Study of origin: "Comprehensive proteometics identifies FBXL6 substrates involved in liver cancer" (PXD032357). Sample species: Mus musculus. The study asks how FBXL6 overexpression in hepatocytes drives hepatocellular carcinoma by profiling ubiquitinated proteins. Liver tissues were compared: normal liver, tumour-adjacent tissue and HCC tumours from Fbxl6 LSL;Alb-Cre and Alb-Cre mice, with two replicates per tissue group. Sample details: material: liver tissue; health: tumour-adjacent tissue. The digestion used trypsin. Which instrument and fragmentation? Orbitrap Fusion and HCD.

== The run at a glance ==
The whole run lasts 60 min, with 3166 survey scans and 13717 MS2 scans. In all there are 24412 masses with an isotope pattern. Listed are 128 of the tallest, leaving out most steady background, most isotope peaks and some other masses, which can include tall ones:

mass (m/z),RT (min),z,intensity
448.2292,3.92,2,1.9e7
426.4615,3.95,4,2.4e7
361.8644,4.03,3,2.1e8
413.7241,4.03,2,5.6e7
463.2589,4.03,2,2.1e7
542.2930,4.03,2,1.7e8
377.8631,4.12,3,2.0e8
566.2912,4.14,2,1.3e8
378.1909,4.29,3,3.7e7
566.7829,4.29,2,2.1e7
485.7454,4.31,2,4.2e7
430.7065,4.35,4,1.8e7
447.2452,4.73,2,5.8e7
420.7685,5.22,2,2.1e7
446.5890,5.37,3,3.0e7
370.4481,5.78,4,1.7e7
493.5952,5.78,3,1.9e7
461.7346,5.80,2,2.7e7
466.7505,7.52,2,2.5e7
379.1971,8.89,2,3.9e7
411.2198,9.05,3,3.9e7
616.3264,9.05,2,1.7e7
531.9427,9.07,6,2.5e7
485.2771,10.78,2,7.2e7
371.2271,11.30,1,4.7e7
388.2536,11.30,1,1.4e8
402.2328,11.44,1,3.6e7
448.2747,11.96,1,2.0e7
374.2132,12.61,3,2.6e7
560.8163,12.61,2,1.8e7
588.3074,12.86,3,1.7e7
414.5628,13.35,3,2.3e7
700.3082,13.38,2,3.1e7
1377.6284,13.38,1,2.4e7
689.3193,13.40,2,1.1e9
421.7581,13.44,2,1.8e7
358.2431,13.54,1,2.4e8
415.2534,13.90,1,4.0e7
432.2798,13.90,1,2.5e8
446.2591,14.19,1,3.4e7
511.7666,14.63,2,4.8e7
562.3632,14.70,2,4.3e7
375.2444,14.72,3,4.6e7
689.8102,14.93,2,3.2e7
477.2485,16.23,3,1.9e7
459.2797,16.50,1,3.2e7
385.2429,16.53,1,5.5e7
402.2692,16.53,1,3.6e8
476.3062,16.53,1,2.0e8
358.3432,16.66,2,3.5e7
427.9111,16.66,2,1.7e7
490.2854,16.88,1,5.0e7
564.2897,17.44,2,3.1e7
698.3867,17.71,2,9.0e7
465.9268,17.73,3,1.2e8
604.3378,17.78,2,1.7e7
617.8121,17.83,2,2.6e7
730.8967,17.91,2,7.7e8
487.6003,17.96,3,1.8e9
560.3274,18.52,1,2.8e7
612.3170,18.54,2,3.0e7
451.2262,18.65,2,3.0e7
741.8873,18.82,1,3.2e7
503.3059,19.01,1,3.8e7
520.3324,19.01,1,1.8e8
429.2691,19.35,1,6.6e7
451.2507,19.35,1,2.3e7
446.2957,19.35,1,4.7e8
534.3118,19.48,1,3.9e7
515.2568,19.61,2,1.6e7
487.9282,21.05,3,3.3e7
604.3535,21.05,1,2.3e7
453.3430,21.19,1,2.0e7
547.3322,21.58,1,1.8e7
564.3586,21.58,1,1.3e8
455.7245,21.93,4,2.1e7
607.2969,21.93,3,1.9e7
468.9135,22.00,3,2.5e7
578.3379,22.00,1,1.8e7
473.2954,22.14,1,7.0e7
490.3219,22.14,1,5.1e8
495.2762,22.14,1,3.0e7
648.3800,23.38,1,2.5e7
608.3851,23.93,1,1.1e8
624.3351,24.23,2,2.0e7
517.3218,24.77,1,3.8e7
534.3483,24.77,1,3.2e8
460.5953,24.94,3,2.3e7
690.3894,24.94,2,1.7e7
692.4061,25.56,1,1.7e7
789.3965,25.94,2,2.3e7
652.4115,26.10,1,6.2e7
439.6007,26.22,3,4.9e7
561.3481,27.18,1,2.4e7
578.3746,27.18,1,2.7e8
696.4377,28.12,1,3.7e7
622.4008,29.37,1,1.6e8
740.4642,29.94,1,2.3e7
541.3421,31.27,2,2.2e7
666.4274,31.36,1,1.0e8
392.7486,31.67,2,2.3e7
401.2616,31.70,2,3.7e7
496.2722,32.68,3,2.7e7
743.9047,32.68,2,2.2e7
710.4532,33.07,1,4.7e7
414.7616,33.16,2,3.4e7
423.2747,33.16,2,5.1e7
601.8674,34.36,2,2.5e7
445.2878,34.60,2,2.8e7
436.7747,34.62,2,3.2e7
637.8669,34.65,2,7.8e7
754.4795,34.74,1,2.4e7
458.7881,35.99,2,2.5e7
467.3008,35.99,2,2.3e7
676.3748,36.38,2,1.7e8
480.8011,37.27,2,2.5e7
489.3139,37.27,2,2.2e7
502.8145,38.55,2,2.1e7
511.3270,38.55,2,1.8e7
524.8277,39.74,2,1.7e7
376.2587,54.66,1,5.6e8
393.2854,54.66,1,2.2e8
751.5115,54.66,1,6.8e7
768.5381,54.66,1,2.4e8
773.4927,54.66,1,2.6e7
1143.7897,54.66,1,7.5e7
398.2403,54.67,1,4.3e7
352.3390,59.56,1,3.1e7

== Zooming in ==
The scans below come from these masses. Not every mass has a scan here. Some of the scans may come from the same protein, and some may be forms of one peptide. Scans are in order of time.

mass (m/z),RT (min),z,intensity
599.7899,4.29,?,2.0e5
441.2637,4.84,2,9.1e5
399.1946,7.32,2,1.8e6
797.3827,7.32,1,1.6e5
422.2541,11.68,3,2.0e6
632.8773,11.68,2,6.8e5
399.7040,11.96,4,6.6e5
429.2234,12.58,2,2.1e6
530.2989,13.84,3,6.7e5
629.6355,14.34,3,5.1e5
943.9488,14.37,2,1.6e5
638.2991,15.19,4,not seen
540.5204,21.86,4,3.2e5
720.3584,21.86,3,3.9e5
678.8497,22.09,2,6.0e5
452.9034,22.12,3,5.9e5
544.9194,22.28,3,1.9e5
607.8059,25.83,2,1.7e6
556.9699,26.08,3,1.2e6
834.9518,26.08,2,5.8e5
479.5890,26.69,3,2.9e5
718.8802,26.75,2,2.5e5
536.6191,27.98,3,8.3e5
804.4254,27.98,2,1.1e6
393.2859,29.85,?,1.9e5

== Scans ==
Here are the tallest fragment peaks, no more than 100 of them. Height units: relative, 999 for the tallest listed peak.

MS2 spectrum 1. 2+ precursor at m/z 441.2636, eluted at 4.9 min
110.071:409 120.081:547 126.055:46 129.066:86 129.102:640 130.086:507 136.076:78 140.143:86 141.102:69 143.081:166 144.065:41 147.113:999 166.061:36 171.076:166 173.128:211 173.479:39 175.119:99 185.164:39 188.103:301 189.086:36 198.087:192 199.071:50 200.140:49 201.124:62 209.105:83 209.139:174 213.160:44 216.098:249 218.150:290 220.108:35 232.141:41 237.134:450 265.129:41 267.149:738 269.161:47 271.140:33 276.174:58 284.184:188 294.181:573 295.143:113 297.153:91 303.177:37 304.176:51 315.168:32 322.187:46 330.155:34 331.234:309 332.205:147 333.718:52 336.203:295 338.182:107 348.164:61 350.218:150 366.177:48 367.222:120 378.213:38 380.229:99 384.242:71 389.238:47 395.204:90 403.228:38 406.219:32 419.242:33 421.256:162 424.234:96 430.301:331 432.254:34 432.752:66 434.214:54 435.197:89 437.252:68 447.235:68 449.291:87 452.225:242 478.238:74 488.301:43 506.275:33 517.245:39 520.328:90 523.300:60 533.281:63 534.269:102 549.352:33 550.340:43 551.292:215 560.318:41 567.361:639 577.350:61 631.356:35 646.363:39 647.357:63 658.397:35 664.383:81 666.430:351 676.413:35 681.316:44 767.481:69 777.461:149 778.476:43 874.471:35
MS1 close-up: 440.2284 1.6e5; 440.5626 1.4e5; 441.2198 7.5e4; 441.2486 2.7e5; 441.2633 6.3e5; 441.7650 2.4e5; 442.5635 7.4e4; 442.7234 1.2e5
Identified fragments:
y1 +K	147.113
y2 +A	218.150
y3 +L	331.234
y4 +V	430.301
y5 +H	567.361
y5++	284.184
y6 +V	666.430
y6++	333.718
y7 +T	767.481
y7++	384.242
b2 +NT	216.098
b3 +V	315.168
b4 +H	452.225
b5 +V	551.292
b6 +L	664.383
y1-H2O	129.102
y1-NH3	130.086
y2-H2O	200.140
y2-NH3	201.124
y5-NH3	550.340
b2-H2O	198.087
b2-NH3	199.071
b3-H2O	297.153
b4-H2O	434.214
b4-NH3	435.197
b5-H2O	533.281
b5-NH3	534.269
b6-H2O	646.363
b6-NH3	647.357
a2	188.103
a5	523.300
precursor-H2O++	432.254
precursor-NH3++	432.752
internal VL-CO	185.164
internal VH-CO	209.139
internal VL	213.160
internal VH	237.134
internal VHV	336.203
internal TVH	338.182
internal HVL	350.218
internal HVLA	421.256
internal TVHV	437.252
immonium H	110.071
Assignment: NTVHVLAK
ID confidence: very strong
Could also be: none
From: Uricase (Uox, P25688)

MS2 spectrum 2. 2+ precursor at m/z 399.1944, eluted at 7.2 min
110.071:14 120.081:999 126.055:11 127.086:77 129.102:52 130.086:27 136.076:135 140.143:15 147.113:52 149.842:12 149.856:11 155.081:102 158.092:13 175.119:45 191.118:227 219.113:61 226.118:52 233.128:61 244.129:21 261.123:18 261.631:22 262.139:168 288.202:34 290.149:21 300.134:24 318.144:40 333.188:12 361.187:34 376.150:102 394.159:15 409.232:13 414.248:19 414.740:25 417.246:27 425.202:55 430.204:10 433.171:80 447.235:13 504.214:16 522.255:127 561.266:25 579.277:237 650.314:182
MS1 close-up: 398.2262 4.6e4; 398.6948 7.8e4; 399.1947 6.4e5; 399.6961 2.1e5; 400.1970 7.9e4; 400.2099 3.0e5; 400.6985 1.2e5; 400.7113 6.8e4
Identified fragments:
y1 +K	147.113
y2 +D	262.139
y3 +Y	425.202
y4 +P	522.255
y4++	261.631
y5 +G	579.277
y6 +A	650.314
b2 +FA	219.113
y1-H2O	129.102
y1-NH3	130.086
y2-H2O	244.129
y5-H2O	561.266
a2	191.118
internal GP-CO	127.086
internal GP	155.081
internal AGP	226.118
internal PY-CO	233.128
internal PY	261.123
internal GPY	318.144
internal PYD	376.150
internal GPYD	433.171
immonium F	120.081
immonium Y	136.076
Assignment: FAGPYDK
ID confidence: very strong
Could also be: none
From: Uricase (Uox, P25688)

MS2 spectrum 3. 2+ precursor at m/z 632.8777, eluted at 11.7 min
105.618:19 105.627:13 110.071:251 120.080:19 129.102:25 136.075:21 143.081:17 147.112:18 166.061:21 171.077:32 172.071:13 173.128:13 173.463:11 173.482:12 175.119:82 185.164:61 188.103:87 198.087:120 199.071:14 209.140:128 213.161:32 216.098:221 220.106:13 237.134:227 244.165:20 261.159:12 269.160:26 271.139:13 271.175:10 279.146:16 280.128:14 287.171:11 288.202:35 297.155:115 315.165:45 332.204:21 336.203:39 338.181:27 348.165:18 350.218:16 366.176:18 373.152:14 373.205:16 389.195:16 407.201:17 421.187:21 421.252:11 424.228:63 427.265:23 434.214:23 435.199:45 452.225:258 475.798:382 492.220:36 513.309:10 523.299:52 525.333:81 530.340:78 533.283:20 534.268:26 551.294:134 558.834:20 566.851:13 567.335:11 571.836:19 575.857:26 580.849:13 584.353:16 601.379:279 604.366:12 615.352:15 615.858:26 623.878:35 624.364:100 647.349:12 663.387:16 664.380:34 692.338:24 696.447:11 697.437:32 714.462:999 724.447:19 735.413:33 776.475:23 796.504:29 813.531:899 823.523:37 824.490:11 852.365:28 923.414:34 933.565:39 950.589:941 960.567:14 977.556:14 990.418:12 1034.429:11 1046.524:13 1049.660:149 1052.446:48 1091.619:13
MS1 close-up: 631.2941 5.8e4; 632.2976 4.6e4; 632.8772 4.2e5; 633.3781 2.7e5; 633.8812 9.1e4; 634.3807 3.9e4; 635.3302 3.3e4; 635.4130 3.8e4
Relative to scan 1, the neutral mass is about 383.23 Da heavier. Recurring here: that scan's b2, b3, b4, b5 and b6. Moved by the same mass: that scan's y1 to 530.340 (y3 here), y2 to 601.379 (y4 here), y3 to 714.462 (y5 here), y4 to 813.531 (y6 here), y5 to 950.589 (y7 here).
Identified fragments:
y1 +R	175.119
y2 +L	288.202
y3 +K(+114.04)	530.340
y4 +A	601.379
y5 +L	714.462
y6 +V	813.531
y7 +H	950.589
y7++	475.798
y8 +V	1049.660
y8++	525.333
y9++ +T	575.857
b2 +NT	216.098
b3 +V	315.165
b4 +H	452.225
b5 +V	551.294
b6 +L	664.380
b7 +A	735.413
b8 +K(+114.04)	977.556
y2-NH3	271.175
y3-NH3	513.309
y4-NH3	584.353
y5-NH3	697.437
y6-NH3	796.504
y7-NH3	933.565
y9-H2O++	566.851
b2-H2O	198.087
b2-NH3	199.071
b3-H2O	297.155
b4-H2O	434.214
b4-NH3	435.199
b5-H2O	533.283
b5-NH3	534.268
b6-NH3	647.349
a2	188.103
a3	287.171
a4	424.228
a5	523.299
precursor-H2O++	623.878
precursor-NH3++	624.364
internal VH-CO	209.140
internal VH	237.134
internal VHV	336.203
internal TVH	338.181
internal HVL	350.218
internal HVLA	421.252
internal LAK(+114.04)	427.265
immonium H	110.071
Assignment: NTVHVLAK(+114.04)LR
ID confidence: very strong
Could also be: none
From: Uricase (Uox, P25688)
Looks chimeric with: VLEAC(+57.02)SIAC(+57.02)NK [z=2] - y1 147.112, b2 213.161, y3 421.187, y4 492.220, y6 692.338, y7 852.365, y9 1052.446

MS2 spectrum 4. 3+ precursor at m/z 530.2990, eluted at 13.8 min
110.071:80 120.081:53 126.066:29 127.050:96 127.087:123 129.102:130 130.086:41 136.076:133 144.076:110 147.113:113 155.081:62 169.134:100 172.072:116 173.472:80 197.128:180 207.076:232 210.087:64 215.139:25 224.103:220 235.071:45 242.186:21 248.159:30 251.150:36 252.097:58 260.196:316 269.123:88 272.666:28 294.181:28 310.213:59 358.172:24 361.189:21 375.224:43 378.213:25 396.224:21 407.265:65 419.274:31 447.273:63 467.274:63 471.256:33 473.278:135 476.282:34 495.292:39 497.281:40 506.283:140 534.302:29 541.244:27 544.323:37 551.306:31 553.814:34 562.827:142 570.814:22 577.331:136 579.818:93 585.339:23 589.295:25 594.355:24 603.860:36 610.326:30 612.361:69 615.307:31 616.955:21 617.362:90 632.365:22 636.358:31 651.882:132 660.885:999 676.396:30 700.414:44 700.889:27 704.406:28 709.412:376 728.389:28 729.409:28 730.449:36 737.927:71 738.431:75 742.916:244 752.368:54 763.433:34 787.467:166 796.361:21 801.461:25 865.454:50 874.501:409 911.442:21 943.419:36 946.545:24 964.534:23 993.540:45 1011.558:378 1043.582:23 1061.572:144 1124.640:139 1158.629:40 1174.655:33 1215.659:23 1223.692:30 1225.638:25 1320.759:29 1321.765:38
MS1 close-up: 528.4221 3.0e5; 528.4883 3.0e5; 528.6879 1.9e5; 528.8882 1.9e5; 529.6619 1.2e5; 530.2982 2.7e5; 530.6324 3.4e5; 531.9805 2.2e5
Identified fragments:
y1 +K	147.113
y2 +L	260.196
y3 +D	375.224
y4 +K(+114.04)	617.362
y5 +I	730.449
y6 +G	787.467
y7 +S	874.501
y8 +H	1011.558
y8++	506.283
y9 +I	1124.640
y9++	562.827
y10++ +V	612.361
y11 +P	1320.759
y11++	660.885
y12++ +P	709.412
y12+++	473.278
y13++ +G	737.927
b2 +NG	172.072
b3 +P	269.123
y1-H2O	129.102
y1-NH3	130.086
y2-H2O	242.186
y8-H2O	993.540
y8-H2O++	497.281
y9-H2O++	553.814
y11-H2O++	651.882
y12-H2O++	700.414
y13-NH3++	729.409
b3-NH3	252.097
a2	144.076
internal GP-CO	127.087
internal GP	155.081
internal PV-CO	169.134
internal PV	197.128
internal IH	251.150
internal PPV	294.181
internal PVI	310.213
internal K(+114.04)D	358.172
internal PPVI	407.265
internal PVIH	447.273
internal IK(+114.04)D	471.256
internal PVIHS	534.302
internal PPVIH	544.323
immonium H	110.071
y13++ isotope	738.431
y11 isotope	1321.765
Assignment: NGPPVIHSGIK(+114.04)DLK
ID confidence: very strong
Could also be: none
From: Uricase (Uox, P25688)

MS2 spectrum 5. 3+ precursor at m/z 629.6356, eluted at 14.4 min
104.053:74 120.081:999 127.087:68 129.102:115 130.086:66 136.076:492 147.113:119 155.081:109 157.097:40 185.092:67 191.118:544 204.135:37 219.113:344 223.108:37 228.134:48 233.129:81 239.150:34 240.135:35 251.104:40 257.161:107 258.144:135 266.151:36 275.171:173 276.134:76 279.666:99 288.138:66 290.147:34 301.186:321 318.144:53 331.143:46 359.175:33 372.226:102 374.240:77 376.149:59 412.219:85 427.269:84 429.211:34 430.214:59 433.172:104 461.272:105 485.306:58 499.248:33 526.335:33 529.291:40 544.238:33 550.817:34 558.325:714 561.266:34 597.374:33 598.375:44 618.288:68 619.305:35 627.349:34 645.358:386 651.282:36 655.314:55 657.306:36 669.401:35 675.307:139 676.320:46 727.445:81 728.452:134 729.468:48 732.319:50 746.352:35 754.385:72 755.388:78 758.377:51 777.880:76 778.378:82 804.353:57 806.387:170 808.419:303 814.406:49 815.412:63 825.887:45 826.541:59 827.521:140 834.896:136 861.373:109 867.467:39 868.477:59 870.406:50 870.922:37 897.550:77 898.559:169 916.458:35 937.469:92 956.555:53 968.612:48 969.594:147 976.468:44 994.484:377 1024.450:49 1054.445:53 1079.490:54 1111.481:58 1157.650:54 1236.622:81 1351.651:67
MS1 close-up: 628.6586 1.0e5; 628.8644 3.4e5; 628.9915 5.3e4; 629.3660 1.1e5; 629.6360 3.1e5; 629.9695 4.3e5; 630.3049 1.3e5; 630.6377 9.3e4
Compared with scan 2, this peptide measures about 1089.51 Da heavier. Shared peaks include that scan's b2 and y1. Shifted by that mass, divided by the ion's charge: scan 2's y2 to 1351.651 (y11 here), y4++ to 806.387 (y13++ here).
Identified fragments:
y1 +K	147.113
y2 +Q	275.171
y3 +V	374.240
y4 +S	461.272
y5 +P	558.325
y5++	279.666
y6 +S	645.358
y7 +Y	808.419
y8 +E	937.469
y9 +G	994.484
y10 +K(+114.04)	1236.622
y11 +D	1351.651
y13++ +PY	806.387
y14++ +G	834.896
b2 +FA	219.113
b3 +G	276.134
b6 +PYD	651.282
y1-H2O	129.102
y1-NH3	130.086
y2-H2O	257.161
y2-NH3	258.144
y6-H2O	627.349
y9-H2O	976.468
y14-H2O++	825.887
a2	191.118
internal GP-CO	127.087
internal GP	155.081
internal SP-CO	157.097
internal SP	185.092
internal YS-CO	223.108
internal VQ	228.134
internal YS	251.104
internal GPY	318.144
internal PYD	376.149
internal PSVQ	412.219
internal K(+114.04)GE	429.211
internal GPYD	433.172
internal DK(+114.04)GE	544.238
internal PYDK(+114.04)	618.288
internal PYDK(+114.04)G	675.307
internal PYDK(+114.04)GE	804.353
immonium F	120.081
immonium Y	136.076
Assignment: FAGPYDK(+114.04)GEYSPSVQK
ID confidence: very strong
Could also be: none
From: Uricase (Uox, P25688)

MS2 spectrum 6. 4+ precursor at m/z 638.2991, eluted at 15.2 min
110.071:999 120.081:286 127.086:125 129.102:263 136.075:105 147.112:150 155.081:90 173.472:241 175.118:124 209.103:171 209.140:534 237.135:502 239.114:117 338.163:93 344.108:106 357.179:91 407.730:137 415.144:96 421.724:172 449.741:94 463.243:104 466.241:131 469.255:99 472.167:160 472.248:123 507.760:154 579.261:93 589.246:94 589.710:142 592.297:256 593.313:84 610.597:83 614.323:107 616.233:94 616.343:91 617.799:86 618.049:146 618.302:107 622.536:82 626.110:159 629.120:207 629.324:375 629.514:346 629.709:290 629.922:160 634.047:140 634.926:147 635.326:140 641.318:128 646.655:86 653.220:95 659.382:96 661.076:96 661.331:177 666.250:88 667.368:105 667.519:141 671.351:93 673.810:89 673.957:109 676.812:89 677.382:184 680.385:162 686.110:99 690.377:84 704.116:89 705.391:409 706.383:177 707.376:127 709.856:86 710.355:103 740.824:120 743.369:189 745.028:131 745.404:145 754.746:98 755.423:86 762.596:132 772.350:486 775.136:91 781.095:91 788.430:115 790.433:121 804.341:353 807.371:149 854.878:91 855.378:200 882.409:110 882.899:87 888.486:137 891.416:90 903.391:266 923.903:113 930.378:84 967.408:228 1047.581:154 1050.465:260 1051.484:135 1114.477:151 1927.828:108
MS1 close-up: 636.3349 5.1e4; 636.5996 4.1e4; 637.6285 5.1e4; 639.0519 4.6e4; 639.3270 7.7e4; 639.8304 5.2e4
Identified fragments:
y1 +R	175.118
y4 +EQM(+15.99)	579.261
y6 +EV	807.371
y7 +C(+57.02)	967.408
y8 +F	1114.477
y13++	804.341
y14++ +T	854.878
b2 +HV	237.135
b5 +HAF	592.297
b6 +I	705.391
b7++ +H	421.724
b8++ +T	472.248
y5-CH4SO	614.323
y6-CH4SO	743.369
y8-CH4SO	1050.465
y13-CH4SO++	772.350
b8-H2O++	463.243
b12-H2O++	641.318
b13-H2O++	709.856
a2	209.140
precursor-NH3++++	634.047
internal VEQ	357.179
internal HAFI	469.255
immonium H	110.071
immonium F	120.081
b13-H2O++ isotope	710.355
Assignment: HVHAFIHTPTGTHFC(+57.02)EVEQM(+15.99)R
ID confidence: very strong
Could also be: none
From: Uricase (Uox, P25688)

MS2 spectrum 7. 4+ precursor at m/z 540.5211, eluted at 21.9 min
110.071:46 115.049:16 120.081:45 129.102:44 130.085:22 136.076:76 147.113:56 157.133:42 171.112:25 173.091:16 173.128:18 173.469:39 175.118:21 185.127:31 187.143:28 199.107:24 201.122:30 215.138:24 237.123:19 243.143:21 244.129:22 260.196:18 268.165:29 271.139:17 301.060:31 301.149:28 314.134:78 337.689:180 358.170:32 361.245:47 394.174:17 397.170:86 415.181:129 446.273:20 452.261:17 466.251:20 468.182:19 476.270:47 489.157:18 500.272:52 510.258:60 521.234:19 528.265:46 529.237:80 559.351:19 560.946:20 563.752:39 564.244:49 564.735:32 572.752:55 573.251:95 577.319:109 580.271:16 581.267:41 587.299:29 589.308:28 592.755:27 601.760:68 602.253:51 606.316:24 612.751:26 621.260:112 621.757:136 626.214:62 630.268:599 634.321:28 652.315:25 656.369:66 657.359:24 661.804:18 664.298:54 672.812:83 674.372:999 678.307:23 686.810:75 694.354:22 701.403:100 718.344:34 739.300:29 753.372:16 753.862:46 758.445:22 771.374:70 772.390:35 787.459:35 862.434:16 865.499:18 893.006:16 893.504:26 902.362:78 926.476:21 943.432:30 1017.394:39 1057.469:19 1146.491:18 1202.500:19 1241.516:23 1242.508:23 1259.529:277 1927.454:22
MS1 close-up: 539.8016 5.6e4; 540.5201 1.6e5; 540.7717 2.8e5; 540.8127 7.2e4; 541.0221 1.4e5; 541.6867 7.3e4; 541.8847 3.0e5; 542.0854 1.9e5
Identified fragments:
y1 +K	147.113
y2 +I	260.196
y3 +T	361.245
y4 +D	476.270
y5 +T	577.319
y6 +P	674.372
y6++	337.689
y7 +I	787.459
b2 +K(+114.04)D	358.170
b3 +Y	521.234
b4 +L	634.321
b5 +H	771.374
b7 +GD	943.432
b8 +N	1057.469
b8++	529.237
b9++ +S	572.752
b10 +D	1259.529
b10++	630.268
b11++ +I	686.810
y1-H2O	129.102
y1-NH3	130.085
y6-H2O	656.369
b5-H2O	753.372
b9-H2O++	563.752
b9-NH3++	564.244
b10-H2O	1241.516
b10-NH3	1242.508
b10-H2O++	621.260
b10-NH3++	621.757
internal PT-CO	171.112
internal TI-CO	187.143
internal PT	199.107
internal TI	215.138
internal PTD	314.134
internal PTDT	415.181
internal PTDTI	528.265
immonium H	110.071
immonium Y	136.076
Assignment: K(+114.04)DYLHGDNSDIIPTDTIK
ID confidence: very strong
Could also be: none
From: Uricase (Uox, P25688)

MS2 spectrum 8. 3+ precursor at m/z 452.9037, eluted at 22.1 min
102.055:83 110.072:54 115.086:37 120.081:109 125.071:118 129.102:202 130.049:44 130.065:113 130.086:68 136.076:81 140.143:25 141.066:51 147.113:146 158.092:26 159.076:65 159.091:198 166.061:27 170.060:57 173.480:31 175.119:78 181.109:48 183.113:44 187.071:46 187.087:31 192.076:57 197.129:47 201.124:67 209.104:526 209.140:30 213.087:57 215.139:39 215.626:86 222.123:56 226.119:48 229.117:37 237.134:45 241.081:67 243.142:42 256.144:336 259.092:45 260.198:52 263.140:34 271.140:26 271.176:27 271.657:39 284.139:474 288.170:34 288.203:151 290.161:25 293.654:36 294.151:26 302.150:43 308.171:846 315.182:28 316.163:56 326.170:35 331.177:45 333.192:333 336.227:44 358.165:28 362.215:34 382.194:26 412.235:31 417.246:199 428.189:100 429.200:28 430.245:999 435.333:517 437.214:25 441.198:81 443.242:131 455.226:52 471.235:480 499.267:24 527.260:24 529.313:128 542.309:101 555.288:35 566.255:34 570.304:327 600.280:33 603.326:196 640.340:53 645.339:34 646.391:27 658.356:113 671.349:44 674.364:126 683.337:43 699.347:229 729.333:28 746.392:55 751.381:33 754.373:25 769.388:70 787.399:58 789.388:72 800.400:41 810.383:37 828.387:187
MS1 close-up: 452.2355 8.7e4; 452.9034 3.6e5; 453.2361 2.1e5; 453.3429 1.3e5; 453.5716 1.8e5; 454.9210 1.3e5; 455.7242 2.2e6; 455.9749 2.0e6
Identified fragments:
y1 +K	147.113
y2 +W	333.192
y3 +P	430.245
y3++	215.626
y4 +V	529.313
y5 +E	658.356
y6 +E	787.399
b2 +AH	209.104
b3 +V	308.171
b4 +Y	471.235
b5 +V	570.304
b6 +E	699.347
b7 +E	828.387
y1-H2O	129.102
y1-NH3	130.086
y2-H2O	315.182
y2-NH3	316.163
y3-H2O	412.235
y5-H2O	640.340
y6-H2O	769.388
b3-H2O	290.161
b7-H2O	810.383
b8-H2O++	455.226
a2	181.109
a4	443.242
a5	542.309
a6	671.349
internal VP	197.129
internal VE-CO	201.124
internal HV-CO	209.140
internal VE	229.117
internal HV	237.134
internal EE-H2O	241.081
internal PW-CO	256.144
internal EE	259.092
internal VY	263.140
internal PW	284.139
internal EVP	326.170
internal HVYV	499.267
immonium E	102.055
immonium H	110.072
immonium Y	136.076
immonium W	159.091
Assignment: AHVYVEEVPWK
ID confidence: very strong
Could also be: none
From: Uricase (Uox, P25688)

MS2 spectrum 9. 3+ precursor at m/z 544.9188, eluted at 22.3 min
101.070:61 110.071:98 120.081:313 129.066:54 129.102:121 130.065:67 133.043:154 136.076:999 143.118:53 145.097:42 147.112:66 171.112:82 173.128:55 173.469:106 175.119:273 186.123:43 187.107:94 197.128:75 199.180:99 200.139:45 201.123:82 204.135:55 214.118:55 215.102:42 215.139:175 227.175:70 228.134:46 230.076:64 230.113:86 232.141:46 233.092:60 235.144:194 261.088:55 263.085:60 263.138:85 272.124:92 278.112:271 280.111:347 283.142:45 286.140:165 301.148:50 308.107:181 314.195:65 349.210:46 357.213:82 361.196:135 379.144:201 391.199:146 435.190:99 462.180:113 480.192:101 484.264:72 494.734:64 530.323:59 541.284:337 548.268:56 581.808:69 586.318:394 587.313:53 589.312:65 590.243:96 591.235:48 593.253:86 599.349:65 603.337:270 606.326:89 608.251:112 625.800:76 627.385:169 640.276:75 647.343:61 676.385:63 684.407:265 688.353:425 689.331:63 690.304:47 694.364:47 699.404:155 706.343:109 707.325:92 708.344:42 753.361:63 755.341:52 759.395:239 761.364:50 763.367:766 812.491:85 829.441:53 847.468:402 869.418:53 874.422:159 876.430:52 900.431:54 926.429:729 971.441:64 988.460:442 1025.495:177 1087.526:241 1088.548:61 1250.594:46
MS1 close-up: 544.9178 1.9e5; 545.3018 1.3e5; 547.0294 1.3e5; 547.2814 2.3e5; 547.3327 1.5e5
Identified fragments:
y1 +R	175.119
y2 +W	361.196
y3 +K(+114.04)	603.337
y4 +C(+57.02)	763.367
y5 +Y	926.429
y6 +V	1025.495
b2 +C(+57.02)F	308.107
b3 +A	379.144
b4 +T	480.192
b5 +Q	608.251
b6 +V	707.325
b4-H2O	462.180
b5-H2O	590.243
a1	133.043
a2	280.111
internal QV-CO	200.139
internal QV	228.134
internal TQ	230.113
internal VY-CO	235.144
internal VY	263.138
internal QVY	391.199
immonium Q	101.070
immonium F	120.081
immonium Y	136.076
Assignment: C(+57.02)FATQVYC(+57.02)K(+114.04)WR
ID confidence: very strong
Could also be: none
From: Uricase (Uox, P25688)
Looks chimeric with: LGDVYVNDAFGTAHR [z=3] - b2 171.112, b3 286.140, y4 484.264, y5 541.284, b5 548.268, b6 647.343, y6 688.353, y7 759.395, y8 874.422, y9 988.460, y10 1087.526, y11 1250.594

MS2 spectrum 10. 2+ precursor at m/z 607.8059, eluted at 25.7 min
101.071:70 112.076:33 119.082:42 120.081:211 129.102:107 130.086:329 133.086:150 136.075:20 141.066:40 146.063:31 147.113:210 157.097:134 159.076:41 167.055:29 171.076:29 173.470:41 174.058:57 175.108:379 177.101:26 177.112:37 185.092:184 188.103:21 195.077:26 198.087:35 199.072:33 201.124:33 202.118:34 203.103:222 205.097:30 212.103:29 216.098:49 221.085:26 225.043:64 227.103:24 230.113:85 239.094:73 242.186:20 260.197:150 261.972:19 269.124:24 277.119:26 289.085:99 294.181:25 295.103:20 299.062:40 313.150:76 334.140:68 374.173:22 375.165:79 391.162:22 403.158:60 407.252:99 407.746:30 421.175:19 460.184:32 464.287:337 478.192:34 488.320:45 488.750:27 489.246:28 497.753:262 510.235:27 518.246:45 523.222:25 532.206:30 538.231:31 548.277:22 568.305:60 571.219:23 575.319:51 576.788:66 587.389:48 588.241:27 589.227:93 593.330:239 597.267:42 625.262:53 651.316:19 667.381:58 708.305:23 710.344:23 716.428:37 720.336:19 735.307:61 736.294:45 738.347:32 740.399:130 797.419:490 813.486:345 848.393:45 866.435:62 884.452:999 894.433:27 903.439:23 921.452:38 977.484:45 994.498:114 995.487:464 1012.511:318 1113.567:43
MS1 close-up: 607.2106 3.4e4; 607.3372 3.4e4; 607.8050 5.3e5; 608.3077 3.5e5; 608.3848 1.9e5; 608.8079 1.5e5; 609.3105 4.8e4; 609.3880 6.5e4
Identified fragments:
y1 +K	147.113
y2 +L	260.197
y4 +GF	464.287
y5 +E	593.330
y6 +F	740.399
y7 +G	797.419
y8 +S	884.452
y9 +Q	1012.511
y10 +T	1113.567
b2 +TT	203.103
y1-H2O	129.102
y1-NH3	130.086
y2-H2O	242.186
y5-H2O	575.319
y8-H2O	866.435
y9-H2O	994.498
y9-NH3	995.487
y9-H2O++	497.753
y10-H2O++	548.277
b2-H2O	185.092
b3-H2O	313.150
a2	175.108
internal GF-CO	177.101
internal QS-CO	188.103
internal QS-H2O	198.087
internal TQ-CO	202.118
internal GF	205.097
internal TQ-H2O	212.103
internal QS	216.098
internal TQ	230.113
internal FE	277.119
internal GFE	334.140
internal GFEG	391.162
internal SGFE	421.175
immonium Q	101.071
immonium F	120.081
Assignment: TTQSGFEGFLK
ID confidence: very strong
Could also be: none
From: Uricase (Uox, P25688)

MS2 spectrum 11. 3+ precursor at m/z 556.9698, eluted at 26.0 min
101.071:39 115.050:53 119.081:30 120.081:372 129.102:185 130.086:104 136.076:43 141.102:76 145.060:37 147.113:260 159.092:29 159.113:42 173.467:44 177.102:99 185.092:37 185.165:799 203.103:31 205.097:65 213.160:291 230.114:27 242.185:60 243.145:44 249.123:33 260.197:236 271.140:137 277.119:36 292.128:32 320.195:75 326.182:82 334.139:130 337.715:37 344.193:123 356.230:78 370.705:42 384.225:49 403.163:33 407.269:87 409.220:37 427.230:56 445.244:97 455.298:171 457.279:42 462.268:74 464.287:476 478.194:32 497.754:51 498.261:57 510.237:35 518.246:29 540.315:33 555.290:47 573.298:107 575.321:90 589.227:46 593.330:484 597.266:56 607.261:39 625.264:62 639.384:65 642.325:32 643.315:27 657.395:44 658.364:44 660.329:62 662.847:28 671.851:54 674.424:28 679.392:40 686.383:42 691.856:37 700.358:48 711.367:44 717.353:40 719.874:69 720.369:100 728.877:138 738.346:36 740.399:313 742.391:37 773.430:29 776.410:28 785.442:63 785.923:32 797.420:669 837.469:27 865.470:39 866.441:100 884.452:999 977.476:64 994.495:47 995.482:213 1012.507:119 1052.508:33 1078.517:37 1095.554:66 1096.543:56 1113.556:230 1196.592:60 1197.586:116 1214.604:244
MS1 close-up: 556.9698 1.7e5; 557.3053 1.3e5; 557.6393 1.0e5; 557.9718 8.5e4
Relative to scan 10, the neutral mass is about 454.29 Da heavier. The peaks in common include that scan's y2, y4, y5, y6, y7, y8, y9 and y10. Shifted by that mass: scan 10's b2 to 657.395 (b5 here).
Identified fragments:
y1 +K	147.113
y2 +L	260.197
y3 +F	407.269
y4 +G	464.287
y5 +E	593.330
y6 +F	740.399
y6++	370.705
y7 +G	797.420
y8 +S	884.452
y9 +Q	1012.507
y10 +T	1113.556
y11 +T	1214.604
y12++ +K(+114.04)	728.877
b2 +VL	213.160
b3 +K(+114.04)	455.298
b5 +TT	657.395
y1-H2O	129.102
y1-NH3	130.086
y2-H2O	242.185
y5-H2O	575.321
y8-H2O	866.441
y9-H2O	994.495
y9-NH3	995.482
y9-H2O++	497.754
y10-H2O	1095.554
y11-H2O	1196.592
y11-NH3	1197.586
y12-H2O++	719.874
y12-NH3++	720.369
y13-H2O++	776.410
b5-H2O	639.384
b5-H2O++	320.195
b6-H2O++	384.225
a2	185.165
internal SG	145.060
internal GF-CO	177.102
internal TT-H2O	185.092
internal TT	203.103
internal GF	205.097
internal TQ	230.114
internal FE-CO	249.123
internal FE	277.119
internal SGF	292.128
internal K(+114.04)T-H2O	326.182
internal GFE	334.139
internal K(+114.04)T	344.193
internal LK(+114.04)	356.230
internal K(+114.04)TT-H2O	427.230
internal K(+114.04)TT	445.244
internal LK(+114.04)T	457.279
internal K(+114.04)TTQ	573.298
immonium Q	101.071
immonium F	120.081
Assignment: VLK(+114.04)TTQSGFEGFLK
ID confidence: very strong
Could also be: none
From: Uricase (Uox, P25688)

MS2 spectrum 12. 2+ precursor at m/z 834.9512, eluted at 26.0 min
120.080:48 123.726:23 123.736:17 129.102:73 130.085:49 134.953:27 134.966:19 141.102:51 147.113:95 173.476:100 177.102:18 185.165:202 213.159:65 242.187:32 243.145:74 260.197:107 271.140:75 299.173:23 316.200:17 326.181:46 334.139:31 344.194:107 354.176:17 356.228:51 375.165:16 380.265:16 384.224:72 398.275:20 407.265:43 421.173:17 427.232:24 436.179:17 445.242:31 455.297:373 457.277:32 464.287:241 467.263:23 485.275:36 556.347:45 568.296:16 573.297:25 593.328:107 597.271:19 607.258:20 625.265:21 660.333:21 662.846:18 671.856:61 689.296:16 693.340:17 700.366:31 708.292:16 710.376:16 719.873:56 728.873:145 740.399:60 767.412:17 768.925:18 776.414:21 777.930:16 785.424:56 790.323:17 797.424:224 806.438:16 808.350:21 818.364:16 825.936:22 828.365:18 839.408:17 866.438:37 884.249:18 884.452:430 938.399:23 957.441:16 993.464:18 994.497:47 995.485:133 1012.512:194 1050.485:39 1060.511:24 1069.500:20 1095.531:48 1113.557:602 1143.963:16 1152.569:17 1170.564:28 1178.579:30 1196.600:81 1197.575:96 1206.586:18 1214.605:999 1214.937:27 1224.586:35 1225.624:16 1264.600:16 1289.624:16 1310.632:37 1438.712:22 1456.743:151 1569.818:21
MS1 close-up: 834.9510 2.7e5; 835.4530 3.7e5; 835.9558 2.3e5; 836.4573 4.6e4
Same neutral mass as scan 11, in a different charge state and at about the same time. Shared peaks include scan 11's y5, y6, y7, y8, y9, y10, y11 and y12++.
Identified fragments:
y1 +K	147.113
y2 +L	260.197
y3 +F	407.265
y4 +G	464.287
y5 +E	593.328
y6 +F	740.399
y7 +G	797.424
y8 +S	884.452
y9 +Q	1012.512
y10 +T	1113.557
y11 +T	1214.605
y12 +K(+114.04)	1456.743
y12++	728.873
y13 +L	1569.818
y13++	785.424
b2 +VL	213.159
b3 +K(+114.04)	455.297
b4 +T	556.347
y1-H2O	129.102
y1-NH3	130.085
y2-H2O	242.187
y8-H2O	866.438
y9-H2O	994.497
y9-NH3	995.485
y11-H2O	1196.600
y11-NH3	1197.575
y12-H2O++	719.873
y13-H2O++	776.414
a2	185.165
internal K(+114.04)T-CO	316.200
internal K(+114.04)T-H2O	326.181
internal GFE	334.139
internal K(+114.04)T	344.194
internal LK(+114.04)	356.228
internal SGFE	421.173
internal K(+114.04)TT-H2O	427.232
internal K(+114.04)TT	445.242
internal LK(+114.04)T	457.277
internal K(+114.04)TTQ	573.297
immonium F	120.080
Assignment: VLK(+114.04)TTQSGFEGFLK
ID confidence: very strong
Could also be: none
From: Uricase (Uox, P25688)

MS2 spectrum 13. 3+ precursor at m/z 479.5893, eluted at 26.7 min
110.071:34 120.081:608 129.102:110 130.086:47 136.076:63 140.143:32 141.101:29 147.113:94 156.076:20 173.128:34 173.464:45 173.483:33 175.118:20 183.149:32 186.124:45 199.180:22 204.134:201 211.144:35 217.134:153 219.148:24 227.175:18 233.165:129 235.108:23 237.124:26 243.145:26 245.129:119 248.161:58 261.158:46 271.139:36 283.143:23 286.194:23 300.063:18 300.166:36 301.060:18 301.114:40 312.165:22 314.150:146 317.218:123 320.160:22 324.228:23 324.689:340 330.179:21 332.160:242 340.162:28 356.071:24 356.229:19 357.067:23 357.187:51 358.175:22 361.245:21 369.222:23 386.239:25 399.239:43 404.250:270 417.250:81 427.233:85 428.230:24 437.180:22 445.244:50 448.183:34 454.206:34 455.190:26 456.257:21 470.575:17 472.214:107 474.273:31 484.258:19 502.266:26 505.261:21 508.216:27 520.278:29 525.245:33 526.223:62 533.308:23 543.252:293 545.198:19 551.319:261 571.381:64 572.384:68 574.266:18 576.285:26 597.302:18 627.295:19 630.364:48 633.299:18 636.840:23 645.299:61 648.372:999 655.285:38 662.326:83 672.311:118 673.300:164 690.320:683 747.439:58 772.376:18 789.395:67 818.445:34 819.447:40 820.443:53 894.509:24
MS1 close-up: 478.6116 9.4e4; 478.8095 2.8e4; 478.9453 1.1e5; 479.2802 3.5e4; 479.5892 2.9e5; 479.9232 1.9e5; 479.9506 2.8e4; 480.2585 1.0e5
Identified fragments:
y1 +K	147.113
y2 +G	204.134
y3 +I	317.218
y4 +S	404.250
y5 +F	551.319
y6 +P	648.372
y6++	324.689
y7 +V	747.439
y8 +F	894.509
b2 +K(+114.04)N	357.187
b3 +D	472.214
b4 +A	543.252
b5 +F	690.320
b6 +V	789.395
y1-H2O	129.102
y1-NH3	130.086
y2-H2O	186.124
y4-H2O	386.239
y5-H2O	533.308
y6-H2O	630.364
y9-H2O++	474.273
b2-NH3	340.162
b3-H2O	454.206
b3-NH3	455.190
b4-H2O	525.245
b4-NH3	526.223
b5-H2O	672.311
b5-NH3	673.300
a5	662.326
internal PF-CO	217.134
internal FS	235.108
internal PF	245.129
internal NDA	301.114
internal PFS-H2O	314.150
internal PFS	332.160
internal PFSI	445.244
internal NDAF	448.183
internal PFSIG	502.266
immonium F	120.081
Assignment: K(+114.04)NDAFVPFSIGK
ID confidence: very strong
Could also be: none
From: Cytochrome P450 2A5 (Cyp2a5, P20852)

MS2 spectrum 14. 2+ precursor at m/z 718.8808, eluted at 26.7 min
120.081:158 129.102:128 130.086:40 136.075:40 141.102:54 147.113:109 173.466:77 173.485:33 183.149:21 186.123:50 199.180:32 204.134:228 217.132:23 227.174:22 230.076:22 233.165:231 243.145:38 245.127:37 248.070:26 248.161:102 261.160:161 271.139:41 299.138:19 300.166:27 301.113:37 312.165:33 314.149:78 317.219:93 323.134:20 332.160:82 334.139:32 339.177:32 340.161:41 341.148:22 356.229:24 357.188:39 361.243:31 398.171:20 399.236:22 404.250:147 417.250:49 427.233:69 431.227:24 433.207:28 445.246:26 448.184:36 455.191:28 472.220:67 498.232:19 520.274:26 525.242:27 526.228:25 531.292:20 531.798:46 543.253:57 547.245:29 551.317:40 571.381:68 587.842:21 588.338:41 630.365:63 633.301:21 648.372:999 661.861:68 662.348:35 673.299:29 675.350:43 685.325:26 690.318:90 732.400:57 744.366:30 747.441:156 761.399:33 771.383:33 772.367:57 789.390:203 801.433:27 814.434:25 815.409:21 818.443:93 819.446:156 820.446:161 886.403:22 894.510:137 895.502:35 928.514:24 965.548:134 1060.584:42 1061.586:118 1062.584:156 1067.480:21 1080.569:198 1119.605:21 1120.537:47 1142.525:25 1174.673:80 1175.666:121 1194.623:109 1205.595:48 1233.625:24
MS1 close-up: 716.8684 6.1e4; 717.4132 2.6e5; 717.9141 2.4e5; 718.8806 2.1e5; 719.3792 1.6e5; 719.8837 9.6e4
The same neutral mass as scan 13, in a different charge state and at about the same time. The peaks in common include scan 13's y1, y2, y3, y4, y5, y6, y7 and y8.
Identified fragments:
y1 +K	147.113
y2 +G	204.134
y3 +I	317.219
y4 +S	404.250
y5 +F	551.317
y6 +P	648.372
y7 +V	747.441
y8 +F	894.510
y9 +A	965.548
y10 +D	1080.569
y11 +N	1194.623
b2 +K(+114.04)N	357.188
b3 +D	472.220
b4 +A	543.253
b5 +F	690.318
b6 +V	789.390
b9 +PFS	1120.537
b10 +I	1233.625
y1-H2O	129.102
y1-NH3	130.086
y2-H2O	186.123
y6-H2O	630.365
b2-H2O	339.177
b2-NH3	340.161
b3-NH3	455.191
b4-H2O	525.242
b4-NH3	526.228
b5-NH3	673.299
b6-H2O	771.383
b6-NH3	772.367
a6	761.399
internal PF-CO	217.132
internal ND	230.076
internal PF	245.127
internal NDA	301.113
internal PFS-H2O	314.149
internal PFS	332.160
internal DAF	334.139
internal VPFS	431.227
internal DAFV	433.207
internal PFSI	445.246
internal NDAF	448.184
immonium F	120.081
Assignment: K(+114.04)NDAFVPFSIGK
ID confidence: very strong
Could also be: none
From: Cytochrome P450 2A5 (Cyp2a5, P20852)

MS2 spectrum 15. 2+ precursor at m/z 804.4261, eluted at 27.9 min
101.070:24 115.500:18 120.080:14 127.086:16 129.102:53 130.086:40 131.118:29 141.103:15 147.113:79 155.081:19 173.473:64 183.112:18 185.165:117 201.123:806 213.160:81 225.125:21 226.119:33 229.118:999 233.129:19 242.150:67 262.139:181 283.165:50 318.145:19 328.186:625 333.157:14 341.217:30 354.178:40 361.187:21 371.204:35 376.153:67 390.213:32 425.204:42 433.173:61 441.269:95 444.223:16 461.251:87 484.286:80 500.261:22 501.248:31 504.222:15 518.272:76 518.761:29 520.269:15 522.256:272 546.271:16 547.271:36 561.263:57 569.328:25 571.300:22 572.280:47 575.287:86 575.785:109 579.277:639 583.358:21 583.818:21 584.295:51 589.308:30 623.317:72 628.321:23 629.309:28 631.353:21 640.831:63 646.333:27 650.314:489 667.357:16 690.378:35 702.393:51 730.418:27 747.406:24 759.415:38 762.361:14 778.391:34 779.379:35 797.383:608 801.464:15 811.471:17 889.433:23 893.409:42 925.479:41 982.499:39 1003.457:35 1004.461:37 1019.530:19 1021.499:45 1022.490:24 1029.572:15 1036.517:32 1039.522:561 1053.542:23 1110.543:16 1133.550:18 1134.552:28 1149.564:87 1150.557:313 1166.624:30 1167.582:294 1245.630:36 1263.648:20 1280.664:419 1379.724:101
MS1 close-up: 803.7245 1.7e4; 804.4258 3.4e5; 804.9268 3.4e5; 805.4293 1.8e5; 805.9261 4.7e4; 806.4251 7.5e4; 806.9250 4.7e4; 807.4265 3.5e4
Against scan 2, this peptide measures about 810.46 Da heavier. Recurring here: scan 2's y1, y2, y3, y4, y5 and y6. Moved by the same mass: that scan's b2 to 1029.572 (b8 here).
Identified fragments:
y1 +K	147.113
y2 +D	262.139
y3 +Y	425.204
y4 +P	522.256
y5 +G	579.277
y6 +A	650.314
y7 +F	797.383
y8 +K(+114.04)	1039.522
y8++	520.269
y9 +Q	1167.582
y9++	584.295
y10 +L	1280.664
y10++	640.831
y11 +V	1379.724
b2 +DI	229.118
b3 +V	328.186
b4 +L	441.269
b5 +Q	569.328
b6 +K(+114.04)	811.471
b8 +FA	1029.572
y1-H2O	129.102
y1-NH3	130.086
y5-H2O	561.263
y7-H2O	779.379
y8-NH3	1022.490
y9-H2O	1149.564
y9-NH3	1150.557
y9-H2O++	575.287
y9-NH3++	575.785
y10-NH3	1263.648
b10-NH3	1166.624
b10-NH3++	583.818
a2	201.123
internal GP-CO	127.086
internal GP	155.081
internal IV-CO	185.165
internal IV	213.160
internal AGP	226.119
internal LQ	242.150
internal GPY	318.145
internal VLQ	341.217
internal QK(+114.04)	371.204
internal PYD	376.153
internal K(+114.04)F	390.213
internal GPYD	433.173
internal K(+114.04)FA	461.251
internal LQK(+114.04)	484.286
internal QK(+114.04)F	518.272
internal VLQK(+114.04)	583.358
internal QK(+114.04)FA	589.308
internal LQK(+114.04)F	631.353
immonium Q	101.070
immonium F	120.080
Assignment: DIVLQK(+114.04)FAGPYDK
ID confidence: very strong
Could also be: none
From: Uricase (Uox, P25688)

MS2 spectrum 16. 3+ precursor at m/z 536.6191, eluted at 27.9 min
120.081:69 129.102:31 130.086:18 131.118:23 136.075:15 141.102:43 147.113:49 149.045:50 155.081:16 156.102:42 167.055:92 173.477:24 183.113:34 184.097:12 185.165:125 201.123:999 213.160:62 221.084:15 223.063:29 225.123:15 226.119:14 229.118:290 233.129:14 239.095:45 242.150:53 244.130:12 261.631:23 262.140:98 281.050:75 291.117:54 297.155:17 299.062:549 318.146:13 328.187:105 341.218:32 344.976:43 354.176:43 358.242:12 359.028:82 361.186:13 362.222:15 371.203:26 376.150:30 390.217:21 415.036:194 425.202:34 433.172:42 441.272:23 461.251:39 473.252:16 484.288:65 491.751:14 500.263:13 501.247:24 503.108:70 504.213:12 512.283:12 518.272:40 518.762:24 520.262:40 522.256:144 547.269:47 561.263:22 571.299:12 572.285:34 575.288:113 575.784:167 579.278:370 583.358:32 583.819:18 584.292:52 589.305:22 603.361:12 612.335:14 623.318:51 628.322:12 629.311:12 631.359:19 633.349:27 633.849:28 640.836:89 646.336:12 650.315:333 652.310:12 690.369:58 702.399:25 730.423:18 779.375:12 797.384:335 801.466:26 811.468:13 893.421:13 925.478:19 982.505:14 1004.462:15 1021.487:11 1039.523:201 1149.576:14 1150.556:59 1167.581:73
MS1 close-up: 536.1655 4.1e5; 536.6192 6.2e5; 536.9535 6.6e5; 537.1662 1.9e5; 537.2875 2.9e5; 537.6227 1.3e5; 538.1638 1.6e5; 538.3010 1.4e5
The same neutral mass as scan 15, in a different charge state and at about the same time. Shared peaks include that scan's y5, y6, y7, y8, y8++, y9, y9++ and y10++.
Identified fragments:
y1 +K	147.113
y2 +D	262.140
y3 +Y	425.202
y4 +P	522.256
y4++	261.631
y5 +G	579.278
y6 +A	650.315
y7 +F	797.384
y8 +K(+114.04)	1039.523
y8++	520.262
y9 +Q	1167.581
y9++	584.292
y10++ +L	640.836
y11++ +V	690.369
b2 +DI	229.118
b3 +V	328.187
b4 +L	441.272
b6 +QK(+114.04)	811.468
y1-H2O	129.102
y1-NH3	130.086
y2-H2O	244.130
y5-H2O	561.263
y7-H2O	779.375
y9-H2O	1149.576
y9-NH3	1150.556
y9-H2O++	575.288
y9-NH3++	575.784
b10-NH3++	583.819
a2	201.123
internal GP	155.081
internal IV-CO	185.165
internal IV	213.160
internal AGP	226.119
internal LQ	242.150
internal GPY	318.146
internal VLQ	341.218
internal K(+114.04)F-CO	362.222
internal QK(+114.04)	371.203
internal PYD	376.150
internal K(+114.04)F	390.217
internal GPYD	433.172
internal K(+114.04)FA	461.251
internal LQK(+114.04)	484.288
internal QK(+114.04)F	518.272
internal VLQK(+114.04)	583.358
internal QK(+114.04)FA	589.305
internal LQK(+114.04)F	631.359
immonium F	120.081
immonium Y	136.075
Assignment: DIVLQK(+114.04)FAGPYDK
ID confidence: very strong
Could also be: none
From: Uricase (Uox, P25688)

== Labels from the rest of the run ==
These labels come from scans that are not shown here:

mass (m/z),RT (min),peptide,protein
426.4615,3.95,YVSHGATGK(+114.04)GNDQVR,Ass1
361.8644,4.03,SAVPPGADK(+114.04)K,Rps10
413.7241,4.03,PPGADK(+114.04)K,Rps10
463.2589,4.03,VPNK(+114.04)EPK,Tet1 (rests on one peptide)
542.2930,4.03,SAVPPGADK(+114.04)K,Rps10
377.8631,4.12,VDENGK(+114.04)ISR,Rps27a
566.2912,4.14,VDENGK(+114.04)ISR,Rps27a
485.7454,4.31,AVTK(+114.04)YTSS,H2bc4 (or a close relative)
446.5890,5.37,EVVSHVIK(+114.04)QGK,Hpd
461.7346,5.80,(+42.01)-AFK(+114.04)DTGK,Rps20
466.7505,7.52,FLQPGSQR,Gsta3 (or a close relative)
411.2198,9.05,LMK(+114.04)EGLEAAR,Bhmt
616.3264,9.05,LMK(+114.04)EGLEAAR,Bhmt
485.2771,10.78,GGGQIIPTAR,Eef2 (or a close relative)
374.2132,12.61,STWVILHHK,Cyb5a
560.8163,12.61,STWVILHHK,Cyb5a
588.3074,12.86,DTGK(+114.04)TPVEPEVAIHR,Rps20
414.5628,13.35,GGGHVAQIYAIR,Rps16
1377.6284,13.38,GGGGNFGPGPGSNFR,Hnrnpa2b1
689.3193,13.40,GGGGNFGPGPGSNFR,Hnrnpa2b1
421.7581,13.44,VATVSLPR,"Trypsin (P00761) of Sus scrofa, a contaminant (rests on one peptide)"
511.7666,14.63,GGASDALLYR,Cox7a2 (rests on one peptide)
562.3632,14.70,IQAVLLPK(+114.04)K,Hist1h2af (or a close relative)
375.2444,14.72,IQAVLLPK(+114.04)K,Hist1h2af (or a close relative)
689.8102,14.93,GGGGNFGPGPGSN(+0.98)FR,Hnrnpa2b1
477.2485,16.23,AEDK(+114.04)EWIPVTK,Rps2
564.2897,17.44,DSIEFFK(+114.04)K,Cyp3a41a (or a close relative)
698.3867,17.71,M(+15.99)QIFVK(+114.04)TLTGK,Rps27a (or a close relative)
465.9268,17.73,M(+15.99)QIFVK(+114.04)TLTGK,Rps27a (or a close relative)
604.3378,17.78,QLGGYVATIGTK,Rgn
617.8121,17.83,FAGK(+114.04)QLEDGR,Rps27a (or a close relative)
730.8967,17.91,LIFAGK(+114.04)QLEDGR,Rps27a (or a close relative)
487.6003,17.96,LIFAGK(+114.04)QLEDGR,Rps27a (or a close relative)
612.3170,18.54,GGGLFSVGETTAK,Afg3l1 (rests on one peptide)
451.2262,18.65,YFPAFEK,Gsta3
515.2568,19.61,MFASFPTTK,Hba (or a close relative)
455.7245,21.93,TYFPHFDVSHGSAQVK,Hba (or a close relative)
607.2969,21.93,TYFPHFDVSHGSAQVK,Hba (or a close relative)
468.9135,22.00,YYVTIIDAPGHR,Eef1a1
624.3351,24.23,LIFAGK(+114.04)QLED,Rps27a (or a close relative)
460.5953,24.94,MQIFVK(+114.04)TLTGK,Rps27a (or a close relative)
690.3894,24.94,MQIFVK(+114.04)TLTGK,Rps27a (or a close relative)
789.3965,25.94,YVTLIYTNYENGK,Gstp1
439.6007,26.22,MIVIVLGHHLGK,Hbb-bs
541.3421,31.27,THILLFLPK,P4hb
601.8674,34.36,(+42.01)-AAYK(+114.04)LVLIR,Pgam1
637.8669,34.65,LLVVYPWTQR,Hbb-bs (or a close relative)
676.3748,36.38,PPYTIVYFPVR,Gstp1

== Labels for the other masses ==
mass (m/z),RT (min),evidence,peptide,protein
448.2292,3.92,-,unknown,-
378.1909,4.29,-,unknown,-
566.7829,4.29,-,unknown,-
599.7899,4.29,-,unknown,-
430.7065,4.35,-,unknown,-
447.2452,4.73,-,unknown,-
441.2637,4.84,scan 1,NTVHVLAK,Uox
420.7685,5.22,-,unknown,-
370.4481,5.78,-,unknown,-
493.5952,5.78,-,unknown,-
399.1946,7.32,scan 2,FAGPYDK,Uox
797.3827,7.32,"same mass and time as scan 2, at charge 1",FAGPYDK,Uox
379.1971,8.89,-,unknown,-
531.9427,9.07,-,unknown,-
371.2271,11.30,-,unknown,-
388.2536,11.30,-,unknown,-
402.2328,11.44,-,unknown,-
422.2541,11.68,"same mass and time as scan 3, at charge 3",NTVHVLAK(+114.04)LR,Uox
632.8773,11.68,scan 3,NTVHVLAK(+114.04)LR,Uox
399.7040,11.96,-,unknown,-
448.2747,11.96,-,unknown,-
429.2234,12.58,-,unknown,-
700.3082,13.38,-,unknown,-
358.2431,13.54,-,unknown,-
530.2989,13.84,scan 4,NGPPVIHSGIK(+114.04)DLK,Uox
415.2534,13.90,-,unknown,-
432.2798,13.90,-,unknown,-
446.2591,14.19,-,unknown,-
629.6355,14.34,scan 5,FAGPYDK(+114.04)GEYSPSVQK,Uox
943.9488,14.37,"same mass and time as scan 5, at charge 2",FAGPYDK(+114.04)GEYSPSVQK,Uox
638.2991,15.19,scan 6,HVHAFIHTPTGTHFC(+57.02)EVEQM(+15.99)R,Uox
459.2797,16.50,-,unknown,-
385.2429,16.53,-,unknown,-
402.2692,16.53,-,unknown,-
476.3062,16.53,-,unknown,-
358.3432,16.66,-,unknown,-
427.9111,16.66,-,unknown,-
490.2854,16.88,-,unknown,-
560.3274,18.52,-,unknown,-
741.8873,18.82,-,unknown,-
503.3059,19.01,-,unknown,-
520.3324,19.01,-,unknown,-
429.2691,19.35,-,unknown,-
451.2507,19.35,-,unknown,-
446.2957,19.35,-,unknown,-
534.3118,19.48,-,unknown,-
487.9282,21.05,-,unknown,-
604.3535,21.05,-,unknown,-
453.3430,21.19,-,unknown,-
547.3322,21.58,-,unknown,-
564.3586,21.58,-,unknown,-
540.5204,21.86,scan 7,K(+114.04)DYLHGDNSDIIPTDTIK,Uox
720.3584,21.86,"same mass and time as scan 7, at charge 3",K(+114.04)DYLHGDNSDIIPTDTIK,Uox
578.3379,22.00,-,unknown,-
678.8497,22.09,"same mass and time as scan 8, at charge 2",AHVYVEEVPWK,Uox
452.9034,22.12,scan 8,AHVYVEEVPWK,Uox
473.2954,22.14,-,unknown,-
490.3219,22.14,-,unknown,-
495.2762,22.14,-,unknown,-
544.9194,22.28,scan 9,C(+57.02)FATQVYC(+57.02)K(+114.04)WR,Uox
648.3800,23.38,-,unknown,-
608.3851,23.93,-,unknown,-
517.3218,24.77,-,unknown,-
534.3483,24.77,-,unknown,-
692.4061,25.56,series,"likely an ethoxylated polymer, in a series with steps of C2H4O",-
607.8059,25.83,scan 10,TTQSGFEGFLK,Uox
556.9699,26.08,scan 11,VLK(+114.04)TTQSGFEGFLK,Uox
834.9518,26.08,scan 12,VLK(+114.04)TTQSGFEGFLK,Uox
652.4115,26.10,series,"likely an ethoxylated polymer, in a series with steps of C2H4O",-
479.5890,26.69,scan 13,K(+114.04)NDAFVPFSIGK,Cyp2a5
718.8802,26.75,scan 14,K(+114.04)NDAFVPFSIGK,Cyp2a5
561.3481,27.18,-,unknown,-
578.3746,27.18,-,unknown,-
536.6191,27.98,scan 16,DIVLQK(+114.04)FAGPYDK,Uox
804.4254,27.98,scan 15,DIVLQK(+114.04)FAGPYDK,Uox
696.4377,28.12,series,"likely an ethoxylated polymer, in a series with steps of C2H4O",-
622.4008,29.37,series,"likely an ethoxylated polymer, in a series with steps of C2H4O",-
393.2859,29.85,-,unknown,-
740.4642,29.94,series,"likely an ethoxylated polymer, in a series with steps of C2H4O",-
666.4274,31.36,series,"likely an ethoxylated polymer, in a series with steps of C2H4O",-
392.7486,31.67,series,"likely an ethoxylated polymer, in a series with steps of C2H4O",-
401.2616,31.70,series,"likely an ethoxylated polymer, in a series with steps of C2H4O",-
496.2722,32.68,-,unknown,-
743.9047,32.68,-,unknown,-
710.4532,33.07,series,"likely an ethoxylated polymer, in a series with steps of C2H4O",-
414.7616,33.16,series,"likely an ethoxylated polymer, in a series with steps of C2H4O",-
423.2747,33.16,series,"likely an ethoxylated polymer, in a series with steps of C2H4O",-
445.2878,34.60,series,"likely an ethoxylated polymer, in a series with steps of C2H4O",-
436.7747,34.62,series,"likely an ethoxylated polymer, in a series with steps of C2H4O",-
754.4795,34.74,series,"likely an ethoxylated polymer, in a series with steps of C2H4O",-
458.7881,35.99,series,"likely an ethoxylated polymer, in a series with steps of C2H4O",-
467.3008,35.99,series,"likely an ethoxylated polymer, in a series with steps of C2H4O",-
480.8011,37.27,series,"likely an ethoxylated polymer, in a series with steps of C2H4O",-
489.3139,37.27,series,"likely an ethoxylated polymer, in a series with steps of C2H4O",-
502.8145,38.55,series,"likely an ethoxylated polymer, in a series with steps of C2H4O",-
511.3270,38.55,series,"likely an ethoxylated polymer, in a series with steps of C2H4O",-
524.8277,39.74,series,"likely an ethoxylated polymer, in a series with steps of C2H4O",-
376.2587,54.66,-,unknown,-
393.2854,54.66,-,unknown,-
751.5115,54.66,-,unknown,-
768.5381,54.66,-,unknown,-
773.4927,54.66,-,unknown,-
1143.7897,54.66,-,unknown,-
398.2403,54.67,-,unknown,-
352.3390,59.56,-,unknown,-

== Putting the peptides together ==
- Scans 1, 2, 3, 4, 5, 6, 7, 8, 9, 10, 11, 12, 15 and 16: 12 peptides of Uricase (Uox, P25688). These scans cover residues 55-82, 108-118, 127-175, 188-198 and 215-236 of its 303 residues.